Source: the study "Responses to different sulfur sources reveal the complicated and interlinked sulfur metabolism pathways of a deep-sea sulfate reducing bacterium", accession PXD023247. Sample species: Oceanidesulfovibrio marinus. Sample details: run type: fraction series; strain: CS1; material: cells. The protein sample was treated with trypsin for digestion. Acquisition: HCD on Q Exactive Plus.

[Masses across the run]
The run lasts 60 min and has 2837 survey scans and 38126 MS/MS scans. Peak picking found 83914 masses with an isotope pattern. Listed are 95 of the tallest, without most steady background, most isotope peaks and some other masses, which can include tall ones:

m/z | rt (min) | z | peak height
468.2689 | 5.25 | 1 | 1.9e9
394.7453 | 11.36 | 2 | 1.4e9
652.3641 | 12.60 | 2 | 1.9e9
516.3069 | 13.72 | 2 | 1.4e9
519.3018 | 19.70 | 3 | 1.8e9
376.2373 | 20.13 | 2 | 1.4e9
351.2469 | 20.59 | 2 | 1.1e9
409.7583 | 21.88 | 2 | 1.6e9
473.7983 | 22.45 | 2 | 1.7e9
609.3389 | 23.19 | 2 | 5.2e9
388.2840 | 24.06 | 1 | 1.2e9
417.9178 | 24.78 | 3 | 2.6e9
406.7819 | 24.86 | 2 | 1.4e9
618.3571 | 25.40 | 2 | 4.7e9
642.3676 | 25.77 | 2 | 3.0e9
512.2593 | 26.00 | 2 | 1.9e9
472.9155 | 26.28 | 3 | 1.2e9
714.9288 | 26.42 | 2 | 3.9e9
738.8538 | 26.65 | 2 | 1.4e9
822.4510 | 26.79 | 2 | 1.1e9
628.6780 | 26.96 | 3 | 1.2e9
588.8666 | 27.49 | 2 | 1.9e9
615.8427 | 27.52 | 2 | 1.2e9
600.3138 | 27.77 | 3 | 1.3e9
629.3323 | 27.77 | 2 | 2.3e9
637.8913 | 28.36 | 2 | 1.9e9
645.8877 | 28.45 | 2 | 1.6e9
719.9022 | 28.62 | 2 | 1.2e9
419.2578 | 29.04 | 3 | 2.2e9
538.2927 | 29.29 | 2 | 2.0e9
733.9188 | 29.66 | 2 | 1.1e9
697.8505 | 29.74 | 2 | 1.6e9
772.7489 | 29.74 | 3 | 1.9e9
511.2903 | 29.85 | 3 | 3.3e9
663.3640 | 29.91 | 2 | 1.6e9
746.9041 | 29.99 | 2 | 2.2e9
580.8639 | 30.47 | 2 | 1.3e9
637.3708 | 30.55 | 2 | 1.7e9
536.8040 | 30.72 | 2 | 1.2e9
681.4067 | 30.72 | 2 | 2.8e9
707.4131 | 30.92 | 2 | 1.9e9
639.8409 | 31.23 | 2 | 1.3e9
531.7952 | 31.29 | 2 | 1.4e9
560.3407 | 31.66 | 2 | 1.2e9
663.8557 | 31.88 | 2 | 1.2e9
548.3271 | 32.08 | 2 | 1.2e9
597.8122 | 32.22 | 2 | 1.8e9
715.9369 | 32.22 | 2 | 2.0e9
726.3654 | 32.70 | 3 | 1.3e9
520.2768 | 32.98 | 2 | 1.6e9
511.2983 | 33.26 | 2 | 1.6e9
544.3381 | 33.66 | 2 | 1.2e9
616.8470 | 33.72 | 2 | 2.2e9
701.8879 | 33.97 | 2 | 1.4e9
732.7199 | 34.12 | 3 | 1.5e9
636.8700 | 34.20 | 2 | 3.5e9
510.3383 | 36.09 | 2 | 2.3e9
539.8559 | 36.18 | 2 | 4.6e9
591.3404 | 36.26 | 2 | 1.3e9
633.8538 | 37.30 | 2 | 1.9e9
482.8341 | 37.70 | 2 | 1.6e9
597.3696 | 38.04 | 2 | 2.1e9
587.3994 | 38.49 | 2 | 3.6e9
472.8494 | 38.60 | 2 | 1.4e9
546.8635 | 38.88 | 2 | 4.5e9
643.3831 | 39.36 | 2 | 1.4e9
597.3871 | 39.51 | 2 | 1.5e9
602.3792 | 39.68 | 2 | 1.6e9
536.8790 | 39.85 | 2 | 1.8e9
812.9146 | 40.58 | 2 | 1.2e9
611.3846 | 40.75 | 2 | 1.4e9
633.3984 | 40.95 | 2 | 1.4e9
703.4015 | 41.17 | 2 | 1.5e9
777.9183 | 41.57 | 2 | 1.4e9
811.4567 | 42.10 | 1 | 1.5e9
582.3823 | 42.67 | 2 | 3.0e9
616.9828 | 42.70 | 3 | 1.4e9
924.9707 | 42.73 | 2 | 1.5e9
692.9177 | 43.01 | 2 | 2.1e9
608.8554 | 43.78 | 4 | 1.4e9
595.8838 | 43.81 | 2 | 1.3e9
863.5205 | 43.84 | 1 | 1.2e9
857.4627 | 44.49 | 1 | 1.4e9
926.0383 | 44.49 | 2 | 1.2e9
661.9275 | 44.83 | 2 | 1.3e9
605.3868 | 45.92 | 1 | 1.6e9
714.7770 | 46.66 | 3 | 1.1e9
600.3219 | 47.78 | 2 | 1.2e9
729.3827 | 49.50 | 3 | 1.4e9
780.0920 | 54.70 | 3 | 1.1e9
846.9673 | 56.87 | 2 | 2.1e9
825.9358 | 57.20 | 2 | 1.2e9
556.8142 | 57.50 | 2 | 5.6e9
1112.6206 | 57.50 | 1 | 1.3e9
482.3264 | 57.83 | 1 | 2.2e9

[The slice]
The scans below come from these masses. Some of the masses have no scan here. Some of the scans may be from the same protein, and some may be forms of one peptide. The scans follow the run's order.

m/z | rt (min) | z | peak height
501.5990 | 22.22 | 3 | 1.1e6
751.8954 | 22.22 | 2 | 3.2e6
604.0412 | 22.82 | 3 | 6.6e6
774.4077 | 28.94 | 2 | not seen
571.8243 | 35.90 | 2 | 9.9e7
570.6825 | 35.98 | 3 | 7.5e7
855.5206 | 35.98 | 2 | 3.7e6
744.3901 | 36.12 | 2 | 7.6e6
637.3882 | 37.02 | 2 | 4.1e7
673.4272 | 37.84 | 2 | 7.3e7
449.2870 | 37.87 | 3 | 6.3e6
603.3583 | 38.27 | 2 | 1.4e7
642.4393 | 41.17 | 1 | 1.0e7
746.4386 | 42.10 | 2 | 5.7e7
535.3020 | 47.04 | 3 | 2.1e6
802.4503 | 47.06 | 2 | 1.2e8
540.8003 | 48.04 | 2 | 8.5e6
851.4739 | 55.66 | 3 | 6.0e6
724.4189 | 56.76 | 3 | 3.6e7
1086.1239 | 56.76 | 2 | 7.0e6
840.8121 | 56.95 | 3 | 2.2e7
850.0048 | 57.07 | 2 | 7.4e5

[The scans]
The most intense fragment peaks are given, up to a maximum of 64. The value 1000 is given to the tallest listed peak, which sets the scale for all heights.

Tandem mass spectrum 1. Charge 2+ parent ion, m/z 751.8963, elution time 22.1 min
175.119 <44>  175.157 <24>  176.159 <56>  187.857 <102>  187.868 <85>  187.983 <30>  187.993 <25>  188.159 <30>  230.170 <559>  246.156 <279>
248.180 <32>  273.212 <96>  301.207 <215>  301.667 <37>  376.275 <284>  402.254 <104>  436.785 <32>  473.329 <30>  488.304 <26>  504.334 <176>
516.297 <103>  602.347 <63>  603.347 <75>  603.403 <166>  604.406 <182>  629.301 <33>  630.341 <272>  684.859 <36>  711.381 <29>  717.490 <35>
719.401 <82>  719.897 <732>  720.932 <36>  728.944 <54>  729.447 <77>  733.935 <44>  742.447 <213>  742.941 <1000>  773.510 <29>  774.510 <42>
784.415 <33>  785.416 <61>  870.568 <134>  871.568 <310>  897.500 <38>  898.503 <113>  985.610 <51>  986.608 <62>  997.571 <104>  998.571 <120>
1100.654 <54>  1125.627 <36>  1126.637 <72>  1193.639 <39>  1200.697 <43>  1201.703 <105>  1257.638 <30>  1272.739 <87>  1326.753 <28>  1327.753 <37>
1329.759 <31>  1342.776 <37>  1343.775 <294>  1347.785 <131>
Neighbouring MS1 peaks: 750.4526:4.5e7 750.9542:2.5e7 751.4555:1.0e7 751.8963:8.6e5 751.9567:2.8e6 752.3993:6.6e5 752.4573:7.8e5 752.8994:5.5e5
Ion assignments:
y1 +R	175.119
y2 +A	246.156
y6	629.301
b10	1257.638
b10-64	1193.639
precursor-64^2	719.897
whole tag	230.170
Candidate sequences: {"(tmt)-GM(ox)LVVENGPDAR": "very likely"}
Source protein: GAK system ATP-grasp enzyme (DQK91_12535, A0A6P1ZIP2)

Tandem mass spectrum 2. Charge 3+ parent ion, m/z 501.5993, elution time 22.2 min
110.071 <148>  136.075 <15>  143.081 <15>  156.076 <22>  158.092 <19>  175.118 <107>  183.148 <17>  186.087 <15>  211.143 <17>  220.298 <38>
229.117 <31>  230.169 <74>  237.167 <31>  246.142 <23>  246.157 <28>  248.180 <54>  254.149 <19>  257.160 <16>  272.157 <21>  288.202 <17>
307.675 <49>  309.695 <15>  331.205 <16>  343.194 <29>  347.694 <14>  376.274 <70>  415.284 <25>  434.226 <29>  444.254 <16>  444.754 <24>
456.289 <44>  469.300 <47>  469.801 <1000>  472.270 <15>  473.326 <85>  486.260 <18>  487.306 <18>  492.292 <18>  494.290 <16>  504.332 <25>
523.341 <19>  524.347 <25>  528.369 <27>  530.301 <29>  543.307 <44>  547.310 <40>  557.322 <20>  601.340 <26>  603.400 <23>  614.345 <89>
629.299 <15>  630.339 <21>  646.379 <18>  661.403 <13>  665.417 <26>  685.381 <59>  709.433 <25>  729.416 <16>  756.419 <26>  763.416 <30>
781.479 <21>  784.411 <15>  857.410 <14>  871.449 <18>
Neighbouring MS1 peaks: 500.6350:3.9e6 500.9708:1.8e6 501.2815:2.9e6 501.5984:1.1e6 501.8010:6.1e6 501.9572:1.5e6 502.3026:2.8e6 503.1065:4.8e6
Same neutral mass as scan 1, in a different charge state and at about the same time. The peaks in common include that scan's y1, y2 and y6.
Ion assignments:
y1 +R	175.118
y2 +A	246.157
y6	629.299
y8 +VE	857.410
b2 +(tmt)-GM(ox)	434.226
b3 +L	547.310
b4 +V	646.379
y1-17	158.092
whole tag	230.169
Candidate sequences: {"(tmt)-GM(ox)LVVENGPDAR": "very likely"}
Source protein: GAK system ATP-grasp enzyme (DQK91_12535, A0A6P1ZIP2)

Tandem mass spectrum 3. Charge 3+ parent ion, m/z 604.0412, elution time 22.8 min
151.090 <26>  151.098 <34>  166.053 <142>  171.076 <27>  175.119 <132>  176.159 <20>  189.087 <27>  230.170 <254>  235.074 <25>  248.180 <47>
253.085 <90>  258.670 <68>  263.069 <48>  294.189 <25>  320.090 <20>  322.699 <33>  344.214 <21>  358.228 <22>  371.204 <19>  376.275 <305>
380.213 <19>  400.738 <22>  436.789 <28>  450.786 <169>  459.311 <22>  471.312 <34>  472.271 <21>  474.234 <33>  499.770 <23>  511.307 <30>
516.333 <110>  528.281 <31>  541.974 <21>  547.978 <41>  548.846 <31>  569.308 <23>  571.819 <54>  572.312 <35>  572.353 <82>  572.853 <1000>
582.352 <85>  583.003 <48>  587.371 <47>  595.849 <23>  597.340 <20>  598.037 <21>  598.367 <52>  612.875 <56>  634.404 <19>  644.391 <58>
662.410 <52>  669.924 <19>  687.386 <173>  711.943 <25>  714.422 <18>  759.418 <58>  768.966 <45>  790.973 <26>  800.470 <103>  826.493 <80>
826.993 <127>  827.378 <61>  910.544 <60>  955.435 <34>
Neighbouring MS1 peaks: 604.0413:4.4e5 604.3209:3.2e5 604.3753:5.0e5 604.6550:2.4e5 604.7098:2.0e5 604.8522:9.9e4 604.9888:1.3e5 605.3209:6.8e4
Ion assignments:
y1 +R	175.119
y6	714.422
y8 +PV	910.544
y9^2 +K(tmt)	634.404
y10^2 +A	669.924
b1 +(tmt)-N	344.214
b2 +Q	472.271
b4^2 +AK(tmt)	450.786
b6^2 +PV	548.846
b7^2 +Q	612.875
b8^2 +V	662.410
b9^2 +V	711.943
b10^2 +N	768.966
y3-17	371.204
precursor-18^3	598.037
precursor-17^3	598.367
whole tag	230.170
Candidate sequences: {"(tmt)-NQAK(tmt)PVQVVNVR": "near certain"}
Source protein: Hydantoinase/oxoprolinase family protein (E8L03_14585, A0ABX6NHG3)

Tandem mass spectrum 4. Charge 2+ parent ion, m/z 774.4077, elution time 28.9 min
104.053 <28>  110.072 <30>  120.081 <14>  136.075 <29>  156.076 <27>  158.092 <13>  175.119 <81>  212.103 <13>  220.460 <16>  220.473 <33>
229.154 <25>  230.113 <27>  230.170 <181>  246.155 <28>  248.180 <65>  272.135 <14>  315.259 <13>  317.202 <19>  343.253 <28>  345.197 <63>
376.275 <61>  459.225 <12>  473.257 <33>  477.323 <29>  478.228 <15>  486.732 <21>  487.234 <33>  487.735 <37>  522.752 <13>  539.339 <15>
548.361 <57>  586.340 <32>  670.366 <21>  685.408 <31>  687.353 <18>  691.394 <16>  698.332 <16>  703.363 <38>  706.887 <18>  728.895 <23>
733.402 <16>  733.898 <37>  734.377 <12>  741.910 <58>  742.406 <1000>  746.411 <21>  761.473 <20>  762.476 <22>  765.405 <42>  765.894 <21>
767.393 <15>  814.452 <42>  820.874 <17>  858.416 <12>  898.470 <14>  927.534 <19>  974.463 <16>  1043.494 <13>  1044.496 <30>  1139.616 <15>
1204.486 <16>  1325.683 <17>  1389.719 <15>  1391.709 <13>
Ion assignments:
y1 +R	175.119
b1 +(tmt)-D	345.197
b2 +Q	473.257
b3 +L	586.340
b4 +V	685.408
b5 +E	814.452
b6 +L	927.534
y1-17	158.092
y2-17	272.135
y7-64	670.366
y9-64	898.470
y11-64	1139.616
a1	317.202
precursor-64^2	742.406
precursor-18^2	765.405
precursor-17^2	765.894
immonium M	104.053
whole tag	230.170
Candidate sequences: {"(tmt)-DQLVELGM(ox)GANR": "near certain"}
Source protein: Glycosyltransferase family 4 protein (E8L03_20220, A0ABX6NN27)

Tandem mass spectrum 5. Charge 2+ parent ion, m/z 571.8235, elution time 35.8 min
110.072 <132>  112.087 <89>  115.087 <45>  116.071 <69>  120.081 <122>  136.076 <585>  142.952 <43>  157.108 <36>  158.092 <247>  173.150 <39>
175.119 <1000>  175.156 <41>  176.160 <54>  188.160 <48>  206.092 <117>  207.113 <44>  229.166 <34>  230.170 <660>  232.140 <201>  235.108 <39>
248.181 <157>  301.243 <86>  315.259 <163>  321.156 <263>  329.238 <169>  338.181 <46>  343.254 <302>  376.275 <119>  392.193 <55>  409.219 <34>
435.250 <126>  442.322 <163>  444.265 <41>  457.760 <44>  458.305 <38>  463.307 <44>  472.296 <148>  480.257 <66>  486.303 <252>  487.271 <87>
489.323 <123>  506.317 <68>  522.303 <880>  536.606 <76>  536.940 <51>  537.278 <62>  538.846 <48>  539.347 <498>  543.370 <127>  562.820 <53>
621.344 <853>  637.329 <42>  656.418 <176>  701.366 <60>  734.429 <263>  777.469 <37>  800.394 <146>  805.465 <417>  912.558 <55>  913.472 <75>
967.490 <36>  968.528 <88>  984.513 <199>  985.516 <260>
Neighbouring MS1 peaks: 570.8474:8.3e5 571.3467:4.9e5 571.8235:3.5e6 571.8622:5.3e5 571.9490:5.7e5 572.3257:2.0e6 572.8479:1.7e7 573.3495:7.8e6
Ion assignments:
y1 +R	175.119
y2 +Y	338.181
y3 +A	409.219
y4 +L	522.303
y5 +D	637.329
y6 +Y	800.394
b1 +(tmt)-L	343.254
b2 +Y	506.317
b3 +D	621.344
b4 +L	734.429
b5 +A	805.465
b6 +Y	968.528
y1-18	157.108
y1-17	158.092
y2-17	321.156
y3-17	392.193
a1	315.259
a5	777.469
precursor-18^2	562.820
internal-AY-28	207.113
internal-AY	235.108
immonium R-17	112.087
immonium Y	136.076
whole tag	230.170
Candidate sequences: {"(tmt)-LYDLAYR": "near certain"}
Source protein: Hydantoinase/oxoprolinase family protein (E8L03_14585, A0ABX6NHG3)

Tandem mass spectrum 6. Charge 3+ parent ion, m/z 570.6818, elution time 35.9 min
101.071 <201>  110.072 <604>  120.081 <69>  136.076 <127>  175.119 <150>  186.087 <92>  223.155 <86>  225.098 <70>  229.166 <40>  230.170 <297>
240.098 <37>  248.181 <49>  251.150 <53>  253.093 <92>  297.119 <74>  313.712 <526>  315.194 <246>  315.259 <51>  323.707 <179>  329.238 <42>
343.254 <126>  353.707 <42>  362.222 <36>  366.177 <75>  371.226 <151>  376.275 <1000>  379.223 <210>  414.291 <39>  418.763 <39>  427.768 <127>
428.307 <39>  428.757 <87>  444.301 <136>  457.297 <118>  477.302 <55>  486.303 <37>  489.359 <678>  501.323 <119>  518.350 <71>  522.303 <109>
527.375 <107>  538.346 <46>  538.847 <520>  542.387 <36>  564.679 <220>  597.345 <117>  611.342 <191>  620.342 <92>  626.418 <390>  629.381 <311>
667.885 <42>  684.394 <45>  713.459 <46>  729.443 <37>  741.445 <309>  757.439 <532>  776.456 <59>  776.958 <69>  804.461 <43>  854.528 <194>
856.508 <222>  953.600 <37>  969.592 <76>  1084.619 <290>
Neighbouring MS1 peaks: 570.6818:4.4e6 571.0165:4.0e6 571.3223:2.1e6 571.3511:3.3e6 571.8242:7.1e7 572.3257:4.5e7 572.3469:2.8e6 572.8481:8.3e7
Ion assignments:
y1 +K(tmt)	376.275
y2 +I	489.359
y3 +H	626.418
y3^2	313.712
y4 +D	741.445
y4^2	371.226
y5 +L	854.528
y5^2	427.768
y6 +V	953.600
y6^2	477.302
y10^2	684.394
b1 +(tmt)-L	343.254
b2 +T	444.301
b3 +G	501.323
b4 +Q	629.381
b5 +Q	757.439
b6 +V	856.508
b7 +L	969.592
b8 +D	1084.619
b9^2 +H	611.342
b10^2 +I	667.885
y4-18^2	362.222
y5-18^2	418.763
a1	315.259
a5	729.443
precursor-18^3	564.679
internal-GQ	186.087
internal-HI-28	223.155
internal-DH-28	225.098
internal-HI	251.150
internal-DH	253.093
internal-LDH	366.177
immonium Q	101.071
immonium H	110.072
whole tag	230.170
Candidate sequences: {"(tmt)-LTGQQVLDHIK(tmt)": "near certain"}
Source protein: Sigma-54-dependent Fis family transcriptional regulator (DQK91_04285, A0A6P1ZKP6)

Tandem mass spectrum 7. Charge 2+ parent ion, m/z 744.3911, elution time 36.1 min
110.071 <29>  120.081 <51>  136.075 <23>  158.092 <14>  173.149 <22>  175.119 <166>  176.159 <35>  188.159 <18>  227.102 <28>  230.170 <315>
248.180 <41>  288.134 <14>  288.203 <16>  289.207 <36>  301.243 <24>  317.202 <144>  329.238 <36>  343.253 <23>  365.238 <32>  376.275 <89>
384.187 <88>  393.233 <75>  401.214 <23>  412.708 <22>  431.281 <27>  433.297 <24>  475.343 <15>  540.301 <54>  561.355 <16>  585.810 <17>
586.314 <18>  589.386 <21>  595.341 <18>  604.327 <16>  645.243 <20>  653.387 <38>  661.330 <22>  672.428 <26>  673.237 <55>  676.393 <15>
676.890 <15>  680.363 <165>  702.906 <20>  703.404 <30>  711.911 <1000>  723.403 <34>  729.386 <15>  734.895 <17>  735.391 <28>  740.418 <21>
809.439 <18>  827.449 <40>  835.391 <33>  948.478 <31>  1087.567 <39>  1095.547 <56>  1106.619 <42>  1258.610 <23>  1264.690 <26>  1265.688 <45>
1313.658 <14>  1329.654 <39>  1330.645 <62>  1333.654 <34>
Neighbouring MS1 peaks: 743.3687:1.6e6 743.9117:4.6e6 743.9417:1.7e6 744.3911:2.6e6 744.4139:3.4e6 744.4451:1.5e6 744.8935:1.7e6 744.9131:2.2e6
Ion assignments:
y1 +R	175.119
y3 +PE	401.214
y5 +PY	661.330
y7 +SS	835.391
y8 +I	948.478
y9 +F	1095.547
b1 +(tmt)-Y	393.233
b2 +F	540.301
b3 +I	653.387
b4 +S	740.418
b5 +S	827.449
b7 +PY	1087.567
b9 +PE	1313.658
y1-17	158.092
y3-17	384.187
b5-18	809.439
a1	365.238
precursor-18^2	735.391
immonium F	120.081
immonium Y	136.075
whole tag	230.170
Candidate sequences: {"(tmt)-YFISSPYPER": "near certain"}
Source protein: Glycosyltransferase family 4 protein (E8L03_20220, A0ABX6NN27)

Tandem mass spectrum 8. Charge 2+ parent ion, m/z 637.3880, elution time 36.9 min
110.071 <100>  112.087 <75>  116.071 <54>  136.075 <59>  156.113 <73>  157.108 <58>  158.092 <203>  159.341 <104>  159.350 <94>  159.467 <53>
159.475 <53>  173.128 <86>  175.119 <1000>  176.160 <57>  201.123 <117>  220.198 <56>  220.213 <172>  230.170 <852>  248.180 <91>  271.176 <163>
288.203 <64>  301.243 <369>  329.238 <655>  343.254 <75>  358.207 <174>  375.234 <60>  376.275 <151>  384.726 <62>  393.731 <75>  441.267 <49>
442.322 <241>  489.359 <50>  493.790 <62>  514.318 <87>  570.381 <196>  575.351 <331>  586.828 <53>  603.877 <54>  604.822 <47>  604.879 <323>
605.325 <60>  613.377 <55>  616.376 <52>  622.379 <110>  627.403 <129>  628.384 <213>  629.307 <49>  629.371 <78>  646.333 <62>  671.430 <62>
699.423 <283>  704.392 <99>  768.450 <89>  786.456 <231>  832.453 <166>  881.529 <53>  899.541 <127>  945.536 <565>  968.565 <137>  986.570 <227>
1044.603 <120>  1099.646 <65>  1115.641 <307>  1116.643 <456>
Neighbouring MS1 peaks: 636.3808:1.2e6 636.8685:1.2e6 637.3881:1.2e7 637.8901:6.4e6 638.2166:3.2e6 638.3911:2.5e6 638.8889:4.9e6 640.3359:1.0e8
Ion assignments:
y1 +R	175.119
y2 +L	288.203
y3 +S	375.234
y5 +SL	575.351
y6 +E	704.392
y7 +Q	832.453
y8 +L	945.536
b1 +(tmt)-V	329.238
b2 +L	442.322
b3 +Q	570.381
b4 +E	699.423
b5 +S	786.456
b6 +L	899.541
b7 +S	986.570
b8 +L	1099.646
y1-18	157.108
y1-17	158.092
y2-17	271.176
y3-17	358.207
b5-18	768.450
b6-18	881.529
b7-18	968.565
a1	301.243
a4	671.430
precursor-18^2	628.384
internal-SL-28	173.128
internal-SL	201.123
immonium R-17	112.087
whole tag	230.170
Candidate sequences: {"(tmt)-VLQESLSLR": "near certain"}
Source protein: Sigma-54-dependent Fis family transcriptional regulator (DQK91_04285, A0A6P1ZKP6)

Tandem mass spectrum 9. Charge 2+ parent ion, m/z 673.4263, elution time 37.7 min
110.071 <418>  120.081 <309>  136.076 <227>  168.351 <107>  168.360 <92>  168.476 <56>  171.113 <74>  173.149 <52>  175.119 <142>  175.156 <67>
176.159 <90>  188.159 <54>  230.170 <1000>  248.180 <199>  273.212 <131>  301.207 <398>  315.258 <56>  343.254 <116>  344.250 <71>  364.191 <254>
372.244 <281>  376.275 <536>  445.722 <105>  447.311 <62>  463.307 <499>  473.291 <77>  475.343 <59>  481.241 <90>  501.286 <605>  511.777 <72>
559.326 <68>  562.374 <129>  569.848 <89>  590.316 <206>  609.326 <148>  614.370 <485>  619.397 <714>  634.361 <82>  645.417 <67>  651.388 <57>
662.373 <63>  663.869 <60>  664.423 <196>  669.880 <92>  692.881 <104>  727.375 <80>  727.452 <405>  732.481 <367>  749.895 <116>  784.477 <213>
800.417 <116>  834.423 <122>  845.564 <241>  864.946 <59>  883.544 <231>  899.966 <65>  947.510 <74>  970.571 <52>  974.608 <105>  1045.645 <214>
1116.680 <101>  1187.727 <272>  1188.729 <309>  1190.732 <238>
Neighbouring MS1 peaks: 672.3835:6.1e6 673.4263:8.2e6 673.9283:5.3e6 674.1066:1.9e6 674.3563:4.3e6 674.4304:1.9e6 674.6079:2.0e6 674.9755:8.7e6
Ion assignments:
y1 +K(tmt)	376.275
y2 +S	463.307
y3 +V	562.374
y4 +G	619.397
y5 +L	732.481
y6 +L	845.564
y7 +E	974.608
y8 +A	1045.645
b1 +(tmt)-A	301.207
b2 +A	372.244
b3 +E	501.286
b4 +L	614.370
b5 +L	727.452
b6 +G	784.477
b7 +V	883.544
b8 +S	970.571
a1	273.212
a2	344.250
a3	473.291
precursor-18^2	664.423
internal-LG	171.113
whole tag	230.170
Candidate sequences: {"(tmt)-AAELLGVSK(tmt)": "near certain"}
Source protein: Sigma-54-dependent Fis family transcriptional regulator (DQK91_04285, A0A6P1ZKP6)

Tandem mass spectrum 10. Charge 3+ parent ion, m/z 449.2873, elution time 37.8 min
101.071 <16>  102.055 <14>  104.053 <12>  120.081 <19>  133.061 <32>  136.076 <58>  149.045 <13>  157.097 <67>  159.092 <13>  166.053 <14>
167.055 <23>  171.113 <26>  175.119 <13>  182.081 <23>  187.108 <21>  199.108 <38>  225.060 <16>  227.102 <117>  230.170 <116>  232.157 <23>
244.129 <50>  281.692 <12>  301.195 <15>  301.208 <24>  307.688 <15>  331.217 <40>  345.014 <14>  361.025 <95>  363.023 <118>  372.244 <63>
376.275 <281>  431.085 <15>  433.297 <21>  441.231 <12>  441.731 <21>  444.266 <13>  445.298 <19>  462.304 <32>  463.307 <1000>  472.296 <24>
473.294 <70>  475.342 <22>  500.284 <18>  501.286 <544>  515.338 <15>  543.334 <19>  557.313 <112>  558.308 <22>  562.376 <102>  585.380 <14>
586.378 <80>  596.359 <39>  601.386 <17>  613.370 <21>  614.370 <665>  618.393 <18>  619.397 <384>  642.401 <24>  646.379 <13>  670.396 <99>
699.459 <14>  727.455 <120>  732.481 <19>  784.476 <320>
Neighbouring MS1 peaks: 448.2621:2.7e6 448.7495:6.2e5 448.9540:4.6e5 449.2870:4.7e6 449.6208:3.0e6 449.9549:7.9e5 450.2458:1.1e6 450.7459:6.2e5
The same neutral mass as scan 9, in a different charge state and at about the same time. Shared peaks include scan 9's b4, b5, b6, y1, y2, y3, y4 and y5.
Ion assignments:
y1 +K(tmt)	376.275
y2 +S	463.307
y2^2	232.157
y3 +V	562.376
y3^2	281.692
y4 +G	619.397
y5 +L	732.481
b1 +(tmt)-A	301.208
b2 +A	372.244
b3 +E	501.286
b4 +L	614.370
b5 +L	727.455
b6 +G	784.476
y2-18	445.298
y4-18	601.386
y4-18^2	301.195
b4-18	596.359
a3	473.294
a4	586.378
a5	699.459
internal-GV	157.097
internal-LG	171.113
internal-VS	187.108
internal-GVS	244.129
immonium E	102.055
whole tag	230.170
Candidate sequences: {"(tmt)-AAELLGVSK(tmt)": "near certain"}
Source protein: Sigma-54-dependent Fis family transcriptional regulator (DQK91_04285, A0A6P1ZKP6)

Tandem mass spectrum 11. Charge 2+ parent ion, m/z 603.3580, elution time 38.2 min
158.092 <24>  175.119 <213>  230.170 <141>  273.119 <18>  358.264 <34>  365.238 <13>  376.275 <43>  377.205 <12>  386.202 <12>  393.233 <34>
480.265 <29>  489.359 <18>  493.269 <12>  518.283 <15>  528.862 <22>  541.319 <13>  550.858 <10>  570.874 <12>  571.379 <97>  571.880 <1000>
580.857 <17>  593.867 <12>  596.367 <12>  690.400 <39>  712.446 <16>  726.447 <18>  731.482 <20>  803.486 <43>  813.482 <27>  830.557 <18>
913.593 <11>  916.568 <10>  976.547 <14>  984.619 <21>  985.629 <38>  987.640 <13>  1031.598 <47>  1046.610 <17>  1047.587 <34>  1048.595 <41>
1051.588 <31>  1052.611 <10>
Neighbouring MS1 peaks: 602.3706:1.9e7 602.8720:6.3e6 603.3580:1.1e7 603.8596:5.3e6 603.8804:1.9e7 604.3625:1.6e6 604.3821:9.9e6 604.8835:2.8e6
Ion assignments:
y1 +R	175.119
y6	726.447
y7 +S	813.482
b1 +(tmt)-Y	393.233
b2 +S	480.265
b4 +PL	690.400
b5 +L	803.486
b6 +L	916.568
b7 +D	1031.598
y1-17	158.092
y2-17	273.119
y3-17	386.202
a1	365.238
whole tag	230.170
Candidate sequences: {"(tmt)-YSPLLLDR": "near certain"}
Source protein: GAK system ATP-grasp enzyme (DQK91_12535, A0A6P1ZIP2)

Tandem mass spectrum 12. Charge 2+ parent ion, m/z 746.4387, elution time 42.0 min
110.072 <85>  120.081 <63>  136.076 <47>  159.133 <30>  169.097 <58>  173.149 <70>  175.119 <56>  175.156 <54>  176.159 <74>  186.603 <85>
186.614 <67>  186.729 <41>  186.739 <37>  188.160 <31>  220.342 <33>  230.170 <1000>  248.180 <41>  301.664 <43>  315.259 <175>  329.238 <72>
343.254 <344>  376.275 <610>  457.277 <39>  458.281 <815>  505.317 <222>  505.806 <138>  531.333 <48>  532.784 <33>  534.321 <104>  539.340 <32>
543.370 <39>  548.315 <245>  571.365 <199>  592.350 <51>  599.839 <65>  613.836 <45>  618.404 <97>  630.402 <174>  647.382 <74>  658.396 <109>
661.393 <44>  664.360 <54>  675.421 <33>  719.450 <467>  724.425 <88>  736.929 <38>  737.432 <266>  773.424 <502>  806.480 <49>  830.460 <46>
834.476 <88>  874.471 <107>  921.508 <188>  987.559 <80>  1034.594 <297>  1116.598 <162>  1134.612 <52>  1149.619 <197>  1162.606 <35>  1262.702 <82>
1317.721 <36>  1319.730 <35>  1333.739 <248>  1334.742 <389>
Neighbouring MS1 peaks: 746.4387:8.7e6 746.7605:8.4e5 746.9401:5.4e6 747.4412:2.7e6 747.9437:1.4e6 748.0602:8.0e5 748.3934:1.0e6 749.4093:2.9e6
Ion assignments:
y1 +K(tmt)	376.275
y2 +E	505.317
y3 +L	618.404
y4 +T	719.450
y5 +D	834.476
y6 +S	921.508
y7 +L	1034.594
y8 +D	1149.619
b1 +(tmt)-L	343.254
b2 +D	458.281
b3 +L	571.365
b4 +S	658.396
b5 +D	773.424
b6 +T	874.471
b7 +L	987.559
b8 +E	1116.598
a1	315.259
a3	543.370
a4	630.402
precursor-18^2	737.432
whole tag	230.170
Candidate sequences: {"(tmt)-LDLSDTLEK(tmt)": "near certain"}
Source protein: Sigma-54-dependent Fis family transcriptional regulator (DQK91_04285, A0A6P1ZKP6)

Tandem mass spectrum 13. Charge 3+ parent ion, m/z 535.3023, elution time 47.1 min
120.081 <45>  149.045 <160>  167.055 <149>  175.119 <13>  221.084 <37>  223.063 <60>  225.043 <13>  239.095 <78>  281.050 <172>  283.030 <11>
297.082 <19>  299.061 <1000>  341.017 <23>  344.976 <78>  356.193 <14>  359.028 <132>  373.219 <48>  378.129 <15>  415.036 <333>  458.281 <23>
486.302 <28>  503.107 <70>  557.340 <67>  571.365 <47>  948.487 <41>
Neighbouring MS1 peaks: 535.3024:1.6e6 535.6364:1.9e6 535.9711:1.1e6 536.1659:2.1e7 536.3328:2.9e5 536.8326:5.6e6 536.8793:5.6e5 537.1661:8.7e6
Ion assignments:
y1 +R	175.119
y3 +PT	373.219
y4 +L	486.302
y5 +A	557.340
b2 +(tmt)-EV	458.281
b3 +I	571.365
b6 +FDD	948.487
y3-17	356.193
immonium F	120.081
Candidate sequences: {"(tmt)-EVIFDDVALPTR": "very likely"}
Source protein: Hydantoinase/oxoprolinase family protein (E8L03_14585, A0ABX6NHG3)

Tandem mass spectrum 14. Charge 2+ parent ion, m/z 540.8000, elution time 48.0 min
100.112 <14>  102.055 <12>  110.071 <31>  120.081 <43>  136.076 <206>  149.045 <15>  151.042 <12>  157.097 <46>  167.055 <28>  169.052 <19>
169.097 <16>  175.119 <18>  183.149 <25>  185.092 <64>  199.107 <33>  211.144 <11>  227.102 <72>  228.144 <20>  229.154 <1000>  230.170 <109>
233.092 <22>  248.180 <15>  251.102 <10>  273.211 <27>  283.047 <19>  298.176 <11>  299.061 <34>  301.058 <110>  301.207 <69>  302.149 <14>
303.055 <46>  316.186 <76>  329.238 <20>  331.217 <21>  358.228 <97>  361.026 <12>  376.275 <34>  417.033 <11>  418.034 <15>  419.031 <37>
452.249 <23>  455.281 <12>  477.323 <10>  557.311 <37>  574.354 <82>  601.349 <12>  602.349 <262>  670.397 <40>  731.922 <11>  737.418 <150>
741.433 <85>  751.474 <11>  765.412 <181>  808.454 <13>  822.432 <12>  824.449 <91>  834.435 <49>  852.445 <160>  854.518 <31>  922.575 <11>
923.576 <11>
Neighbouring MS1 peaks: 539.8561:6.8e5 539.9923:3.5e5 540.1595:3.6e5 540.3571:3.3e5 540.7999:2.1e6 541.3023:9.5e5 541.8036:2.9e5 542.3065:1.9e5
Ion assignments:
y2 +PL	229.154
y3 +S	316.186
b1 +(tmt)-A	301.207
b2 +G	358.228
b3 +P	455.281
b4 +F	602.349
b5 +Y	765.412
b6 +S	852.445
y2-18	211.144
y3-18	298.176
b6-18	834.435
a1	273.211
a4	574.354
a5	737.418
a6	824.449
internal-SP-28	157.097
internal-SP	185.092
internal-YS-18	233.092
internal-YS	251.102
internal-GPF	302.149
immonium F	120.081
immonium Y	136.076
whole tag	230.170
Candidate sequences: {"(tmt)-AGPFYSPL": "near certain"}
Source protein: GAK system ATP-grasp enzyme (DQK91_12535, A0A6P1ZIP2)

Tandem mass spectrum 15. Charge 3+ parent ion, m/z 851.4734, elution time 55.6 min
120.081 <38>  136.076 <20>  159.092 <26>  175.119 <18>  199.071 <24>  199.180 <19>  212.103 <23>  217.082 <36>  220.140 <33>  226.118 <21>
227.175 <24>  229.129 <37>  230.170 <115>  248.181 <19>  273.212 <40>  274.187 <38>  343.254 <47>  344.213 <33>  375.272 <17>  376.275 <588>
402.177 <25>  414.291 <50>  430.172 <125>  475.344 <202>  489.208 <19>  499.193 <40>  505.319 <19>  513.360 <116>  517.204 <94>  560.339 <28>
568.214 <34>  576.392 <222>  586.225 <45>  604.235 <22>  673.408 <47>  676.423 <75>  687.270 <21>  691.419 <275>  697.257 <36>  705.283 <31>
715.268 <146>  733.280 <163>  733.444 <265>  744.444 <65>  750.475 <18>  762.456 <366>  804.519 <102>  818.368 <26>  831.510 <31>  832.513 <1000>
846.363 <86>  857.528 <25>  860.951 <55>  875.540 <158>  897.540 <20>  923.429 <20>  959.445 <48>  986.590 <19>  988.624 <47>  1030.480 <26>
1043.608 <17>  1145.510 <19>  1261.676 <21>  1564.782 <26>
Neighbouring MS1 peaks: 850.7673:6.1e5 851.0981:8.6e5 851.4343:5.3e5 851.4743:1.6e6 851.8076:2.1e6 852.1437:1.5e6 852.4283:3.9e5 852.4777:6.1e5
Ion assignments:
y1 +K(tmt)	376.275
y2 +V	475.344
y3 +T	576.392
y4 +D	691.419
y5 +A	762.456
y6 +L	875.540
y7 +L	988.624
y14^2	860.951
b1 +(tmt)-I	343.254
b2 +A	414.291
b3 +V	513.360
b4 +Y	676.423
b5 +G	733.444
b6 +V	832.513
b8 +PG	986.590
b9 +G	1043.608
b10 +W(diox)	1261.676
b13 +SSE	1564.782
y4-18	673.408
y5-18	744.444
y6-18	857.528
a6	804.519
internal-SE-18	199.071
internal-LL-28	199.180
internal-PGG	212.103
internal-SE	217.082
internal-LL	227.175
internal-PGGW(diox)	430.172
internal-PGGW(diox)S	517.204
internal-PGGW(diox)SS	604.235
immonium Y	136.076
immonium W	159.092
whole tag	230.170
Candidate sequences: {"(tmt)-IAVYGVPGGW(diox)SSELLADTVK(tmt)": "very likely"}
Source protein: GAK system ATP-grasp enzyme (DQK91_12535, A0A6P1ZIP2)

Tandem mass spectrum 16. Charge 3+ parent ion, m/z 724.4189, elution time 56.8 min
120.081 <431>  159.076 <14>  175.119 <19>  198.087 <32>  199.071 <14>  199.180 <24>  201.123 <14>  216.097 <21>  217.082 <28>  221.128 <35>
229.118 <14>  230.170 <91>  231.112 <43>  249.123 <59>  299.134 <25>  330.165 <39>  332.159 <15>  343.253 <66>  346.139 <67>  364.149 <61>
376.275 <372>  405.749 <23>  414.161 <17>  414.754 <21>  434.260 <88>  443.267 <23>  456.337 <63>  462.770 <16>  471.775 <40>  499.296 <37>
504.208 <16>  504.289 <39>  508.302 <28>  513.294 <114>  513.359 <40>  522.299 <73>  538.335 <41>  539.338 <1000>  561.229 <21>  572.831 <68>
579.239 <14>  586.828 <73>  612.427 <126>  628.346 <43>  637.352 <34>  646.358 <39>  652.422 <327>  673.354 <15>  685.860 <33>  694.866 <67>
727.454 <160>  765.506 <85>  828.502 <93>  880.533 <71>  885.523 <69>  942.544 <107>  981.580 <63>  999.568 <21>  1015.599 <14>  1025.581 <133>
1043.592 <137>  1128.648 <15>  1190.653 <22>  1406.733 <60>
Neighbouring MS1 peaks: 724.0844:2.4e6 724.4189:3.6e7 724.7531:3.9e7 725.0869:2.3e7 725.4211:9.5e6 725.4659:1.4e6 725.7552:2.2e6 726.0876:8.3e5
Ion assignments:
y1 +K(tmt)	376.275
y2 +Y	539.338
y3 +I	652.422
y4 +L	765.506
y5 +D	880.533
y6 +T	981.580
y7 +F	1128.648
b1 +(tmt)-I	343.253
b2 +I	456.337
b3 +G	513.359
b4 +V	612.427
b5 +D	727.454
b6 +T	828.502
b7 +G	885.523
b8 +G	942.544
b9 +T	1043.592
b10 +F	1190.653
b12 +TD	1406.733
b9-18	1025.581
a9	1015.599
internal-TG	159.076
internal-TGG-18	198.087
internal-DT-18	199.071
internal-DL-28	201.123
internal-TGG	216.097
internal-DT	217.082
internal-TF-28	221.128
internal-DL	229.118
internal-TF-18	231.112
internal-TF	249.123
internal-TDL	330.165
internal-FTD-18	346.139
internal-FTD	364.149
immonium F	120.081
whole tag	230.170
Candidate sequences: {"(tmt)-IIGVDTGGTFTDLIYK(tmt)": "near certain"}
Source protein: Hydantoinase/oxoprolinase family protein (E8L03_14585, A0ABX6NHG3)

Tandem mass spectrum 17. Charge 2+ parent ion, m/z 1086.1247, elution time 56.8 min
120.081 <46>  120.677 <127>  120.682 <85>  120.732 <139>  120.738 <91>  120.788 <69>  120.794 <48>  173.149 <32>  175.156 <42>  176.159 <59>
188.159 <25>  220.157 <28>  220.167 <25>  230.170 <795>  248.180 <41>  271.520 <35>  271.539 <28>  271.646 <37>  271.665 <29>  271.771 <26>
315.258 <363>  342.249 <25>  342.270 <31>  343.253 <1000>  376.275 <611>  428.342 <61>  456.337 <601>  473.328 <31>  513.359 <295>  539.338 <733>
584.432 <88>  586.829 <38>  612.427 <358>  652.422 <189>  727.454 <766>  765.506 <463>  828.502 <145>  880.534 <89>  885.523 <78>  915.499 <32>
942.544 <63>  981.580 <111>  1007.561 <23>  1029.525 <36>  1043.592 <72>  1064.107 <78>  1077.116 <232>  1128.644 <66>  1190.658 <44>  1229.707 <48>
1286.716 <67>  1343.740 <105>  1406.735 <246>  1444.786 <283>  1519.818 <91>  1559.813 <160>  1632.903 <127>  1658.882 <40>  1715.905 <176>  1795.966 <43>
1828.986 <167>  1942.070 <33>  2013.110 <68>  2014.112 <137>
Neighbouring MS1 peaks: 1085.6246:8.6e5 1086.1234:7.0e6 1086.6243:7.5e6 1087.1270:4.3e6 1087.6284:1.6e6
Same neutral mass as scan 16, in a different charge state and at about the same time. Recurring here: that scan's b12, y1, y2, y3, y4, y5, y6 and y7.
Ion assignments:
y1 +K(tmt)	376.275
y2 +Y	539.338
y3 +I	652.422
y4 +L	765.506
y5 +D	880.534
y6 +T	981.580
y7 +F	1128.644
y8 +T	1229.707
y9 +G	1286.716
y10 +G	1343.740
y11 +T	1444.786
y12 +D	1559.813
y13 +V	1658.882
y14 +G	1715.905
y15 +I	1828.986
b1 +(tmt)-I	343.253
b2 +I	456.337
b3 +G	513.359
b4 +V	612.427
b5 +D	727.454
b6 +T	828.502
b7 +G	885.523
b8 +G	942.544
b9 +T	1043.592
b10 +F	1190.658
b12 +TD	1406.735
b13 +L	1519.818
b14 +I	1632.903
b15 +Y	1795.966
a1	315.258
a2	428.342
a4	584.432
precursor-18^2	1077.116
immonium F	120.081
whole tag	230.170
Candidate sequences: {"(tmt)-IIGVDTGGTFTDLIYK(tmt)": "near certain"}
Source protein: Hydantoinase/oxoprolinase family protein (E8L03_14585, A0ABX6NHG3)

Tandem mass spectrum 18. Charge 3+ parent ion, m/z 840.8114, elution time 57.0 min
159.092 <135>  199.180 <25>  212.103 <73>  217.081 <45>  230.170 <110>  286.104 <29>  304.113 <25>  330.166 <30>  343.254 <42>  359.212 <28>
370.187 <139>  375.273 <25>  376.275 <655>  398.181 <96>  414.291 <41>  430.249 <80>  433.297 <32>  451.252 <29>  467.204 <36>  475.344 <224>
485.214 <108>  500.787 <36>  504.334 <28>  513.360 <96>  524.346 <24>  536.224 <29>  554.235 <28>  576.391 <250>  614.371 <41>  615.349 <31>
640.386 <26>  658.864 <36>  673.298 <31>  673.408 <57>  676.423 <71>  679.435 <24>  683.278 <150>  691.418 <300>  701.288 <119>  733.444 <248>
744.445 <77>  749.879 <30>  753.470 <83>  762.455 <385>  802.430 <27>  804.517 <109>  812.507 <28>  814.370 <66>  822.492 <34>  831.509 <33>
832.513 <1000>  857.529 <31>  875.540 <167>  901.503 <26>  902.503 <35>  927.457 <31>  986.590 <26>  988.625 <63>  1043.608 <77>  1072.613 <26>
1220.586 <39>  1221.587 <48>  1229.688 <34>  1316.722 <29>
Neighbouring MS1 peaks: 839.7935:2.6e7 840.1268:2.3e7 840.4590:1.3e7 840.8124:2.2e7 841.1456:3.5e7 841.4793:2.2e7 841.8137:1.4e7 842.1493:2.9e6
Against scan 15, this peptide measures about 31.99 Da lighter. Shared peaks include that scan's b9, y1, y2, y3, y4, y5, y6 and y7. Moved by the same mass: scan 15's b10 to 1229.688.
Ion assignments:
y1 +K(tmt)	376.275
y2 +V	475.344
y3 +T	576.391
y4 +D	691.418
y5 +A	762.455
y6 +L	875.540
y7 +L	988.625
b1 +(tmt)-I	343.254
b2 +A	414.291
b3 +V	513.360
b4 +Y	676.423
b5 +G	733.444
b6 +V	832.513
b8 +PG	986.590
b9 +G	1043.608
b10 +W	1229.688
b11 +S	1316.722
y4-18	673.408
y5-18	744.445
y6-18	857.529
a6	804.517
internal-PGG	212.103
internal-SE	217.081
internal-SSE-18	286.104
internal-SSE	304.113
internal-SEL	330.166
internal-PGGW	398.181
internal-PGGWS	485.214
immonium W	159.092
whole tag	230.170
Candidate sequences: {"(tmt)-IAVYGVPGGWSSELLADTVK(tmt)": "near certain"}
Source protein: GAK system ATP-grasp enzyme (DQK91_12535, A0A6P1ZIP2)

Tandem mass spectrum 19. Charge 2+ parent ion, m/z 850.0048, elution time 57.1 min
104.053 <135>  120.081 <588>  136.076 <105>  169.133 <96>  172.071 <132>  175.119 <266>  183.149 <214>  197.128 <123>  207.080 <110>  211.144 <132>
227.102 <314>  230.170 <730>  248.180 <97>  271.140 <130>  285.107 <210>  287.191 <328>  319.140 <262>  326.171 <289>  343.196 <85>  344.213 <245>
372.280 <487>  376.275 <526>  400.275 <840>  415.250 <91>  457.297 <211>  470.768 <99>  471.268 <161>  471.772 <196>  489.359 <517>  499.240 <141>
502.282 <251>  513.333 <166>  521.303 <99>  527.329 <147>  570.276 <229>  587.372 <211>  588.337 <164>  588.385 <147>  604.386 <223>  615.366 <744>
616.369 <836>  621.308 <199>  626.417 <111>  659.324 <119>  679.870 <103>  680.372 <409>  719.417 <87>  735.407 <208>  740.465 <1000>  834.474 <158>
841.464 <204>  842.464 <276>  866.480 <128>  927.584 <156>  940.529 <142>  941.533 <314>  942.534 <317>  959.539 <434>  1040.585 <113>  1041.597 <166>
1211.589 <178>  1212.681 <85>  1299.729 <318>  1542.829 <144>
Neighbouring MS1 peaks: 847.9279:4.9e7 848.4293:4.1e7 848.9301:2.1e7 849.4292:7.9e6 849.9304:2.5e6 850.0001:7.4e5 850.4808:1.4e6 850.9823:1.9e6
Ion assignments:
y1 +R	175.119
y6	740.465
y11	1299.729
b1 +(tmt)-G	287.191
b2 +I	400.275
b7	959.539
b7-18	941.533
a2	372.280
immonium F	120.081
whole tag	230.170
b7-18 M+1	942.534
Candidate sequences: {"(tmt)-GIPIFSDPEIILR": "likely"}
Source protein: GAK system ATP-grasp enzyme (DQK91_12535, A0A6P1ZIP2), if the peptide is right

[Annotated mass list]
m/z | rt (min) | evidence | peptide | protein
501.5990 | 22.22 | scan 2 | (tmt)-GM(ox)LVVENGPDAR | GAK system ATP-grasp enzyme (A0A6P1ZIP2)
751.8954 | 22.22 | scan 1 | (tmt)-GM(ox)LVVENGPDAR | GAK system ATP-grasp enzyme (A0A6P1ZIP2)
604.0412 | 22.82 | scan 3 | (tmt)-NQAK(tmt)PVQVVNVR | Hydantoinase/oxoprolinase family protein (A0ABX6NHG3)
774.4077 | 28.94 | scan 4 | (tmt)-DQLVELGM(ox)GANR | Glycosyltransferase family 4 protein (A0ABX6NN27)
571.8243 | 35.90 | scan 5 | (tmt)-LYDLAYR | Hydantoinase/oxoprolinase family protein (A0ABX6NHG3)
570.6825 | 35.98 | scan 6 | (tmt)-LTGQQVLDHIK(tmt) | Sigma-54-dependent Fis family transcriptional regulator (A0A6P1ZKP6)
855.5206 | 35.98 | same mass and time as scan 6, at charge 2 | (tmt)-LTGQQVLDHIK(tmt) | Sigma-54-dependent Fis family transcriptional regulator (A0A6P1ZKP6)
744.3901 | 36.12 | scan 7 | (tmt)-YFISSPYPER | Glycosyltransferase family 4 protein (A0ABX6NN27)
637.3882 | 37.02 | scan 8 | (tmt)-VLQESLSLR | Sigma-54-dependent Fis family transcriptional regulator (A0A6P1ZKP6)
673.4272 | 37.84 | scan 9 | (tmt)-AAELLGVSK(tmt) | Sigma-54-dependent Fis family transcriptional regulator (A0A6P1ZKP6)
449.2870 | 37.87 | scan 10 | (tmt)-AAELLGVSK(tmt) | Sigma-54-dependent Fis family transcriptional regulator (A0A6P1ZKP6)
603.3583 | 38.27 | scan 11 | (tmt)-YSPLLLDR | GAK system ATP-grasp enzyme (A0A6P1ZIP2)
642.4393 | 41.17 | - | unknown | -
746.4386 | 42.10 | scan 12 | (tmt)-LDLSDTLEK(tmt) | Sigma-54-dependent Fis family transcriptional regulator (A0A6P1ZKP6)
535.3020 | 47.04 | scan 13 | (tmt)-EVIFDDVALPTR | Hydantoinase/oxoprolinase family protein (A0ABX6NHG3)
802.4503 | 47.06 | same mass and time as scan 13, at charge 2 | (tmt)-EVIFDDVALPTR | Hydantoinase/oxoprolinase family protein (A0ABX6NHG3)
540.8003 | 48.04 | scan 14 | (tmt)-AGPFYSPL | GAK system ATP-grasp enzyme (A0A6P1ZIP2)
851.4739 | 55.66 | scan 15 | (tmt)-IAVYGVPGGW(diox)SSELLADTVK(tmt) | GAK system ATP-grasp enzyme (A0A6P1ZIP2)
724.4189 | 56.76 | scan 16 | (tmt)-IIGVDTGGTFTDLIYK(tmt) | Hydantoinase/oxoprolinase family protein (A0ABX6NHG3)
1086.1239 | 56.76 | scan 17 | (tmt)-IIGVDTGGTFTDLIYK(tmt) | Hydantoinase/oxoprolinase family protein (A0ABX6NHG3)
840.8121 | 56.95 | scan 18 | (tmt)-IAVYGVPGGWSSELLADTVK(tmt) | GAK system ATP-grasp enzyme (A0A6P1ZIP2)
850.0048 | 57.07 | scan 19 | (tmt)-GIPIFSDPEIILR (uncertain) | GAK system ATP-grasp enzyme (A0A6P1ZIP2), if the peptide is right

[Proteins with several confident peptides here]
- Scans 1, 2, 11, 14, 15 and 18: 4 peptides of GAK system ATP-grasp enzyme (DQK91_12535, A0A6P1ZIP2). These scans cover residues 4-23, 64-75 and 151-162 of its 292 residues. Scan 19 may belong here too.
- Scans 3, 5, 13, 16 and 17: 4 peptides of Hydantoinase/oxoprolinase family protein (E8L03_14585, A0ABX6NHG3). These scans cover residues 3-18, 95-101, 562-573 and 605-616 of its 663 residues.
- Scans 4 and 7: 2 peptides of Glycosyltransferase family 4 protein (E8L03_20220, A0ABX6NN27). These scans cover residues 52-61 and 204-215 of its 412 residues.
- Scans 6, 8, 9, 10 and 12: 4 peptides of Sigma-54-dependent Fis family transcriptional regulator (DQK91_04285, A0A6P1ZKP6). These scans cover residues 59-69, 129-137, 406-414 and 434-442 of its 458 residues.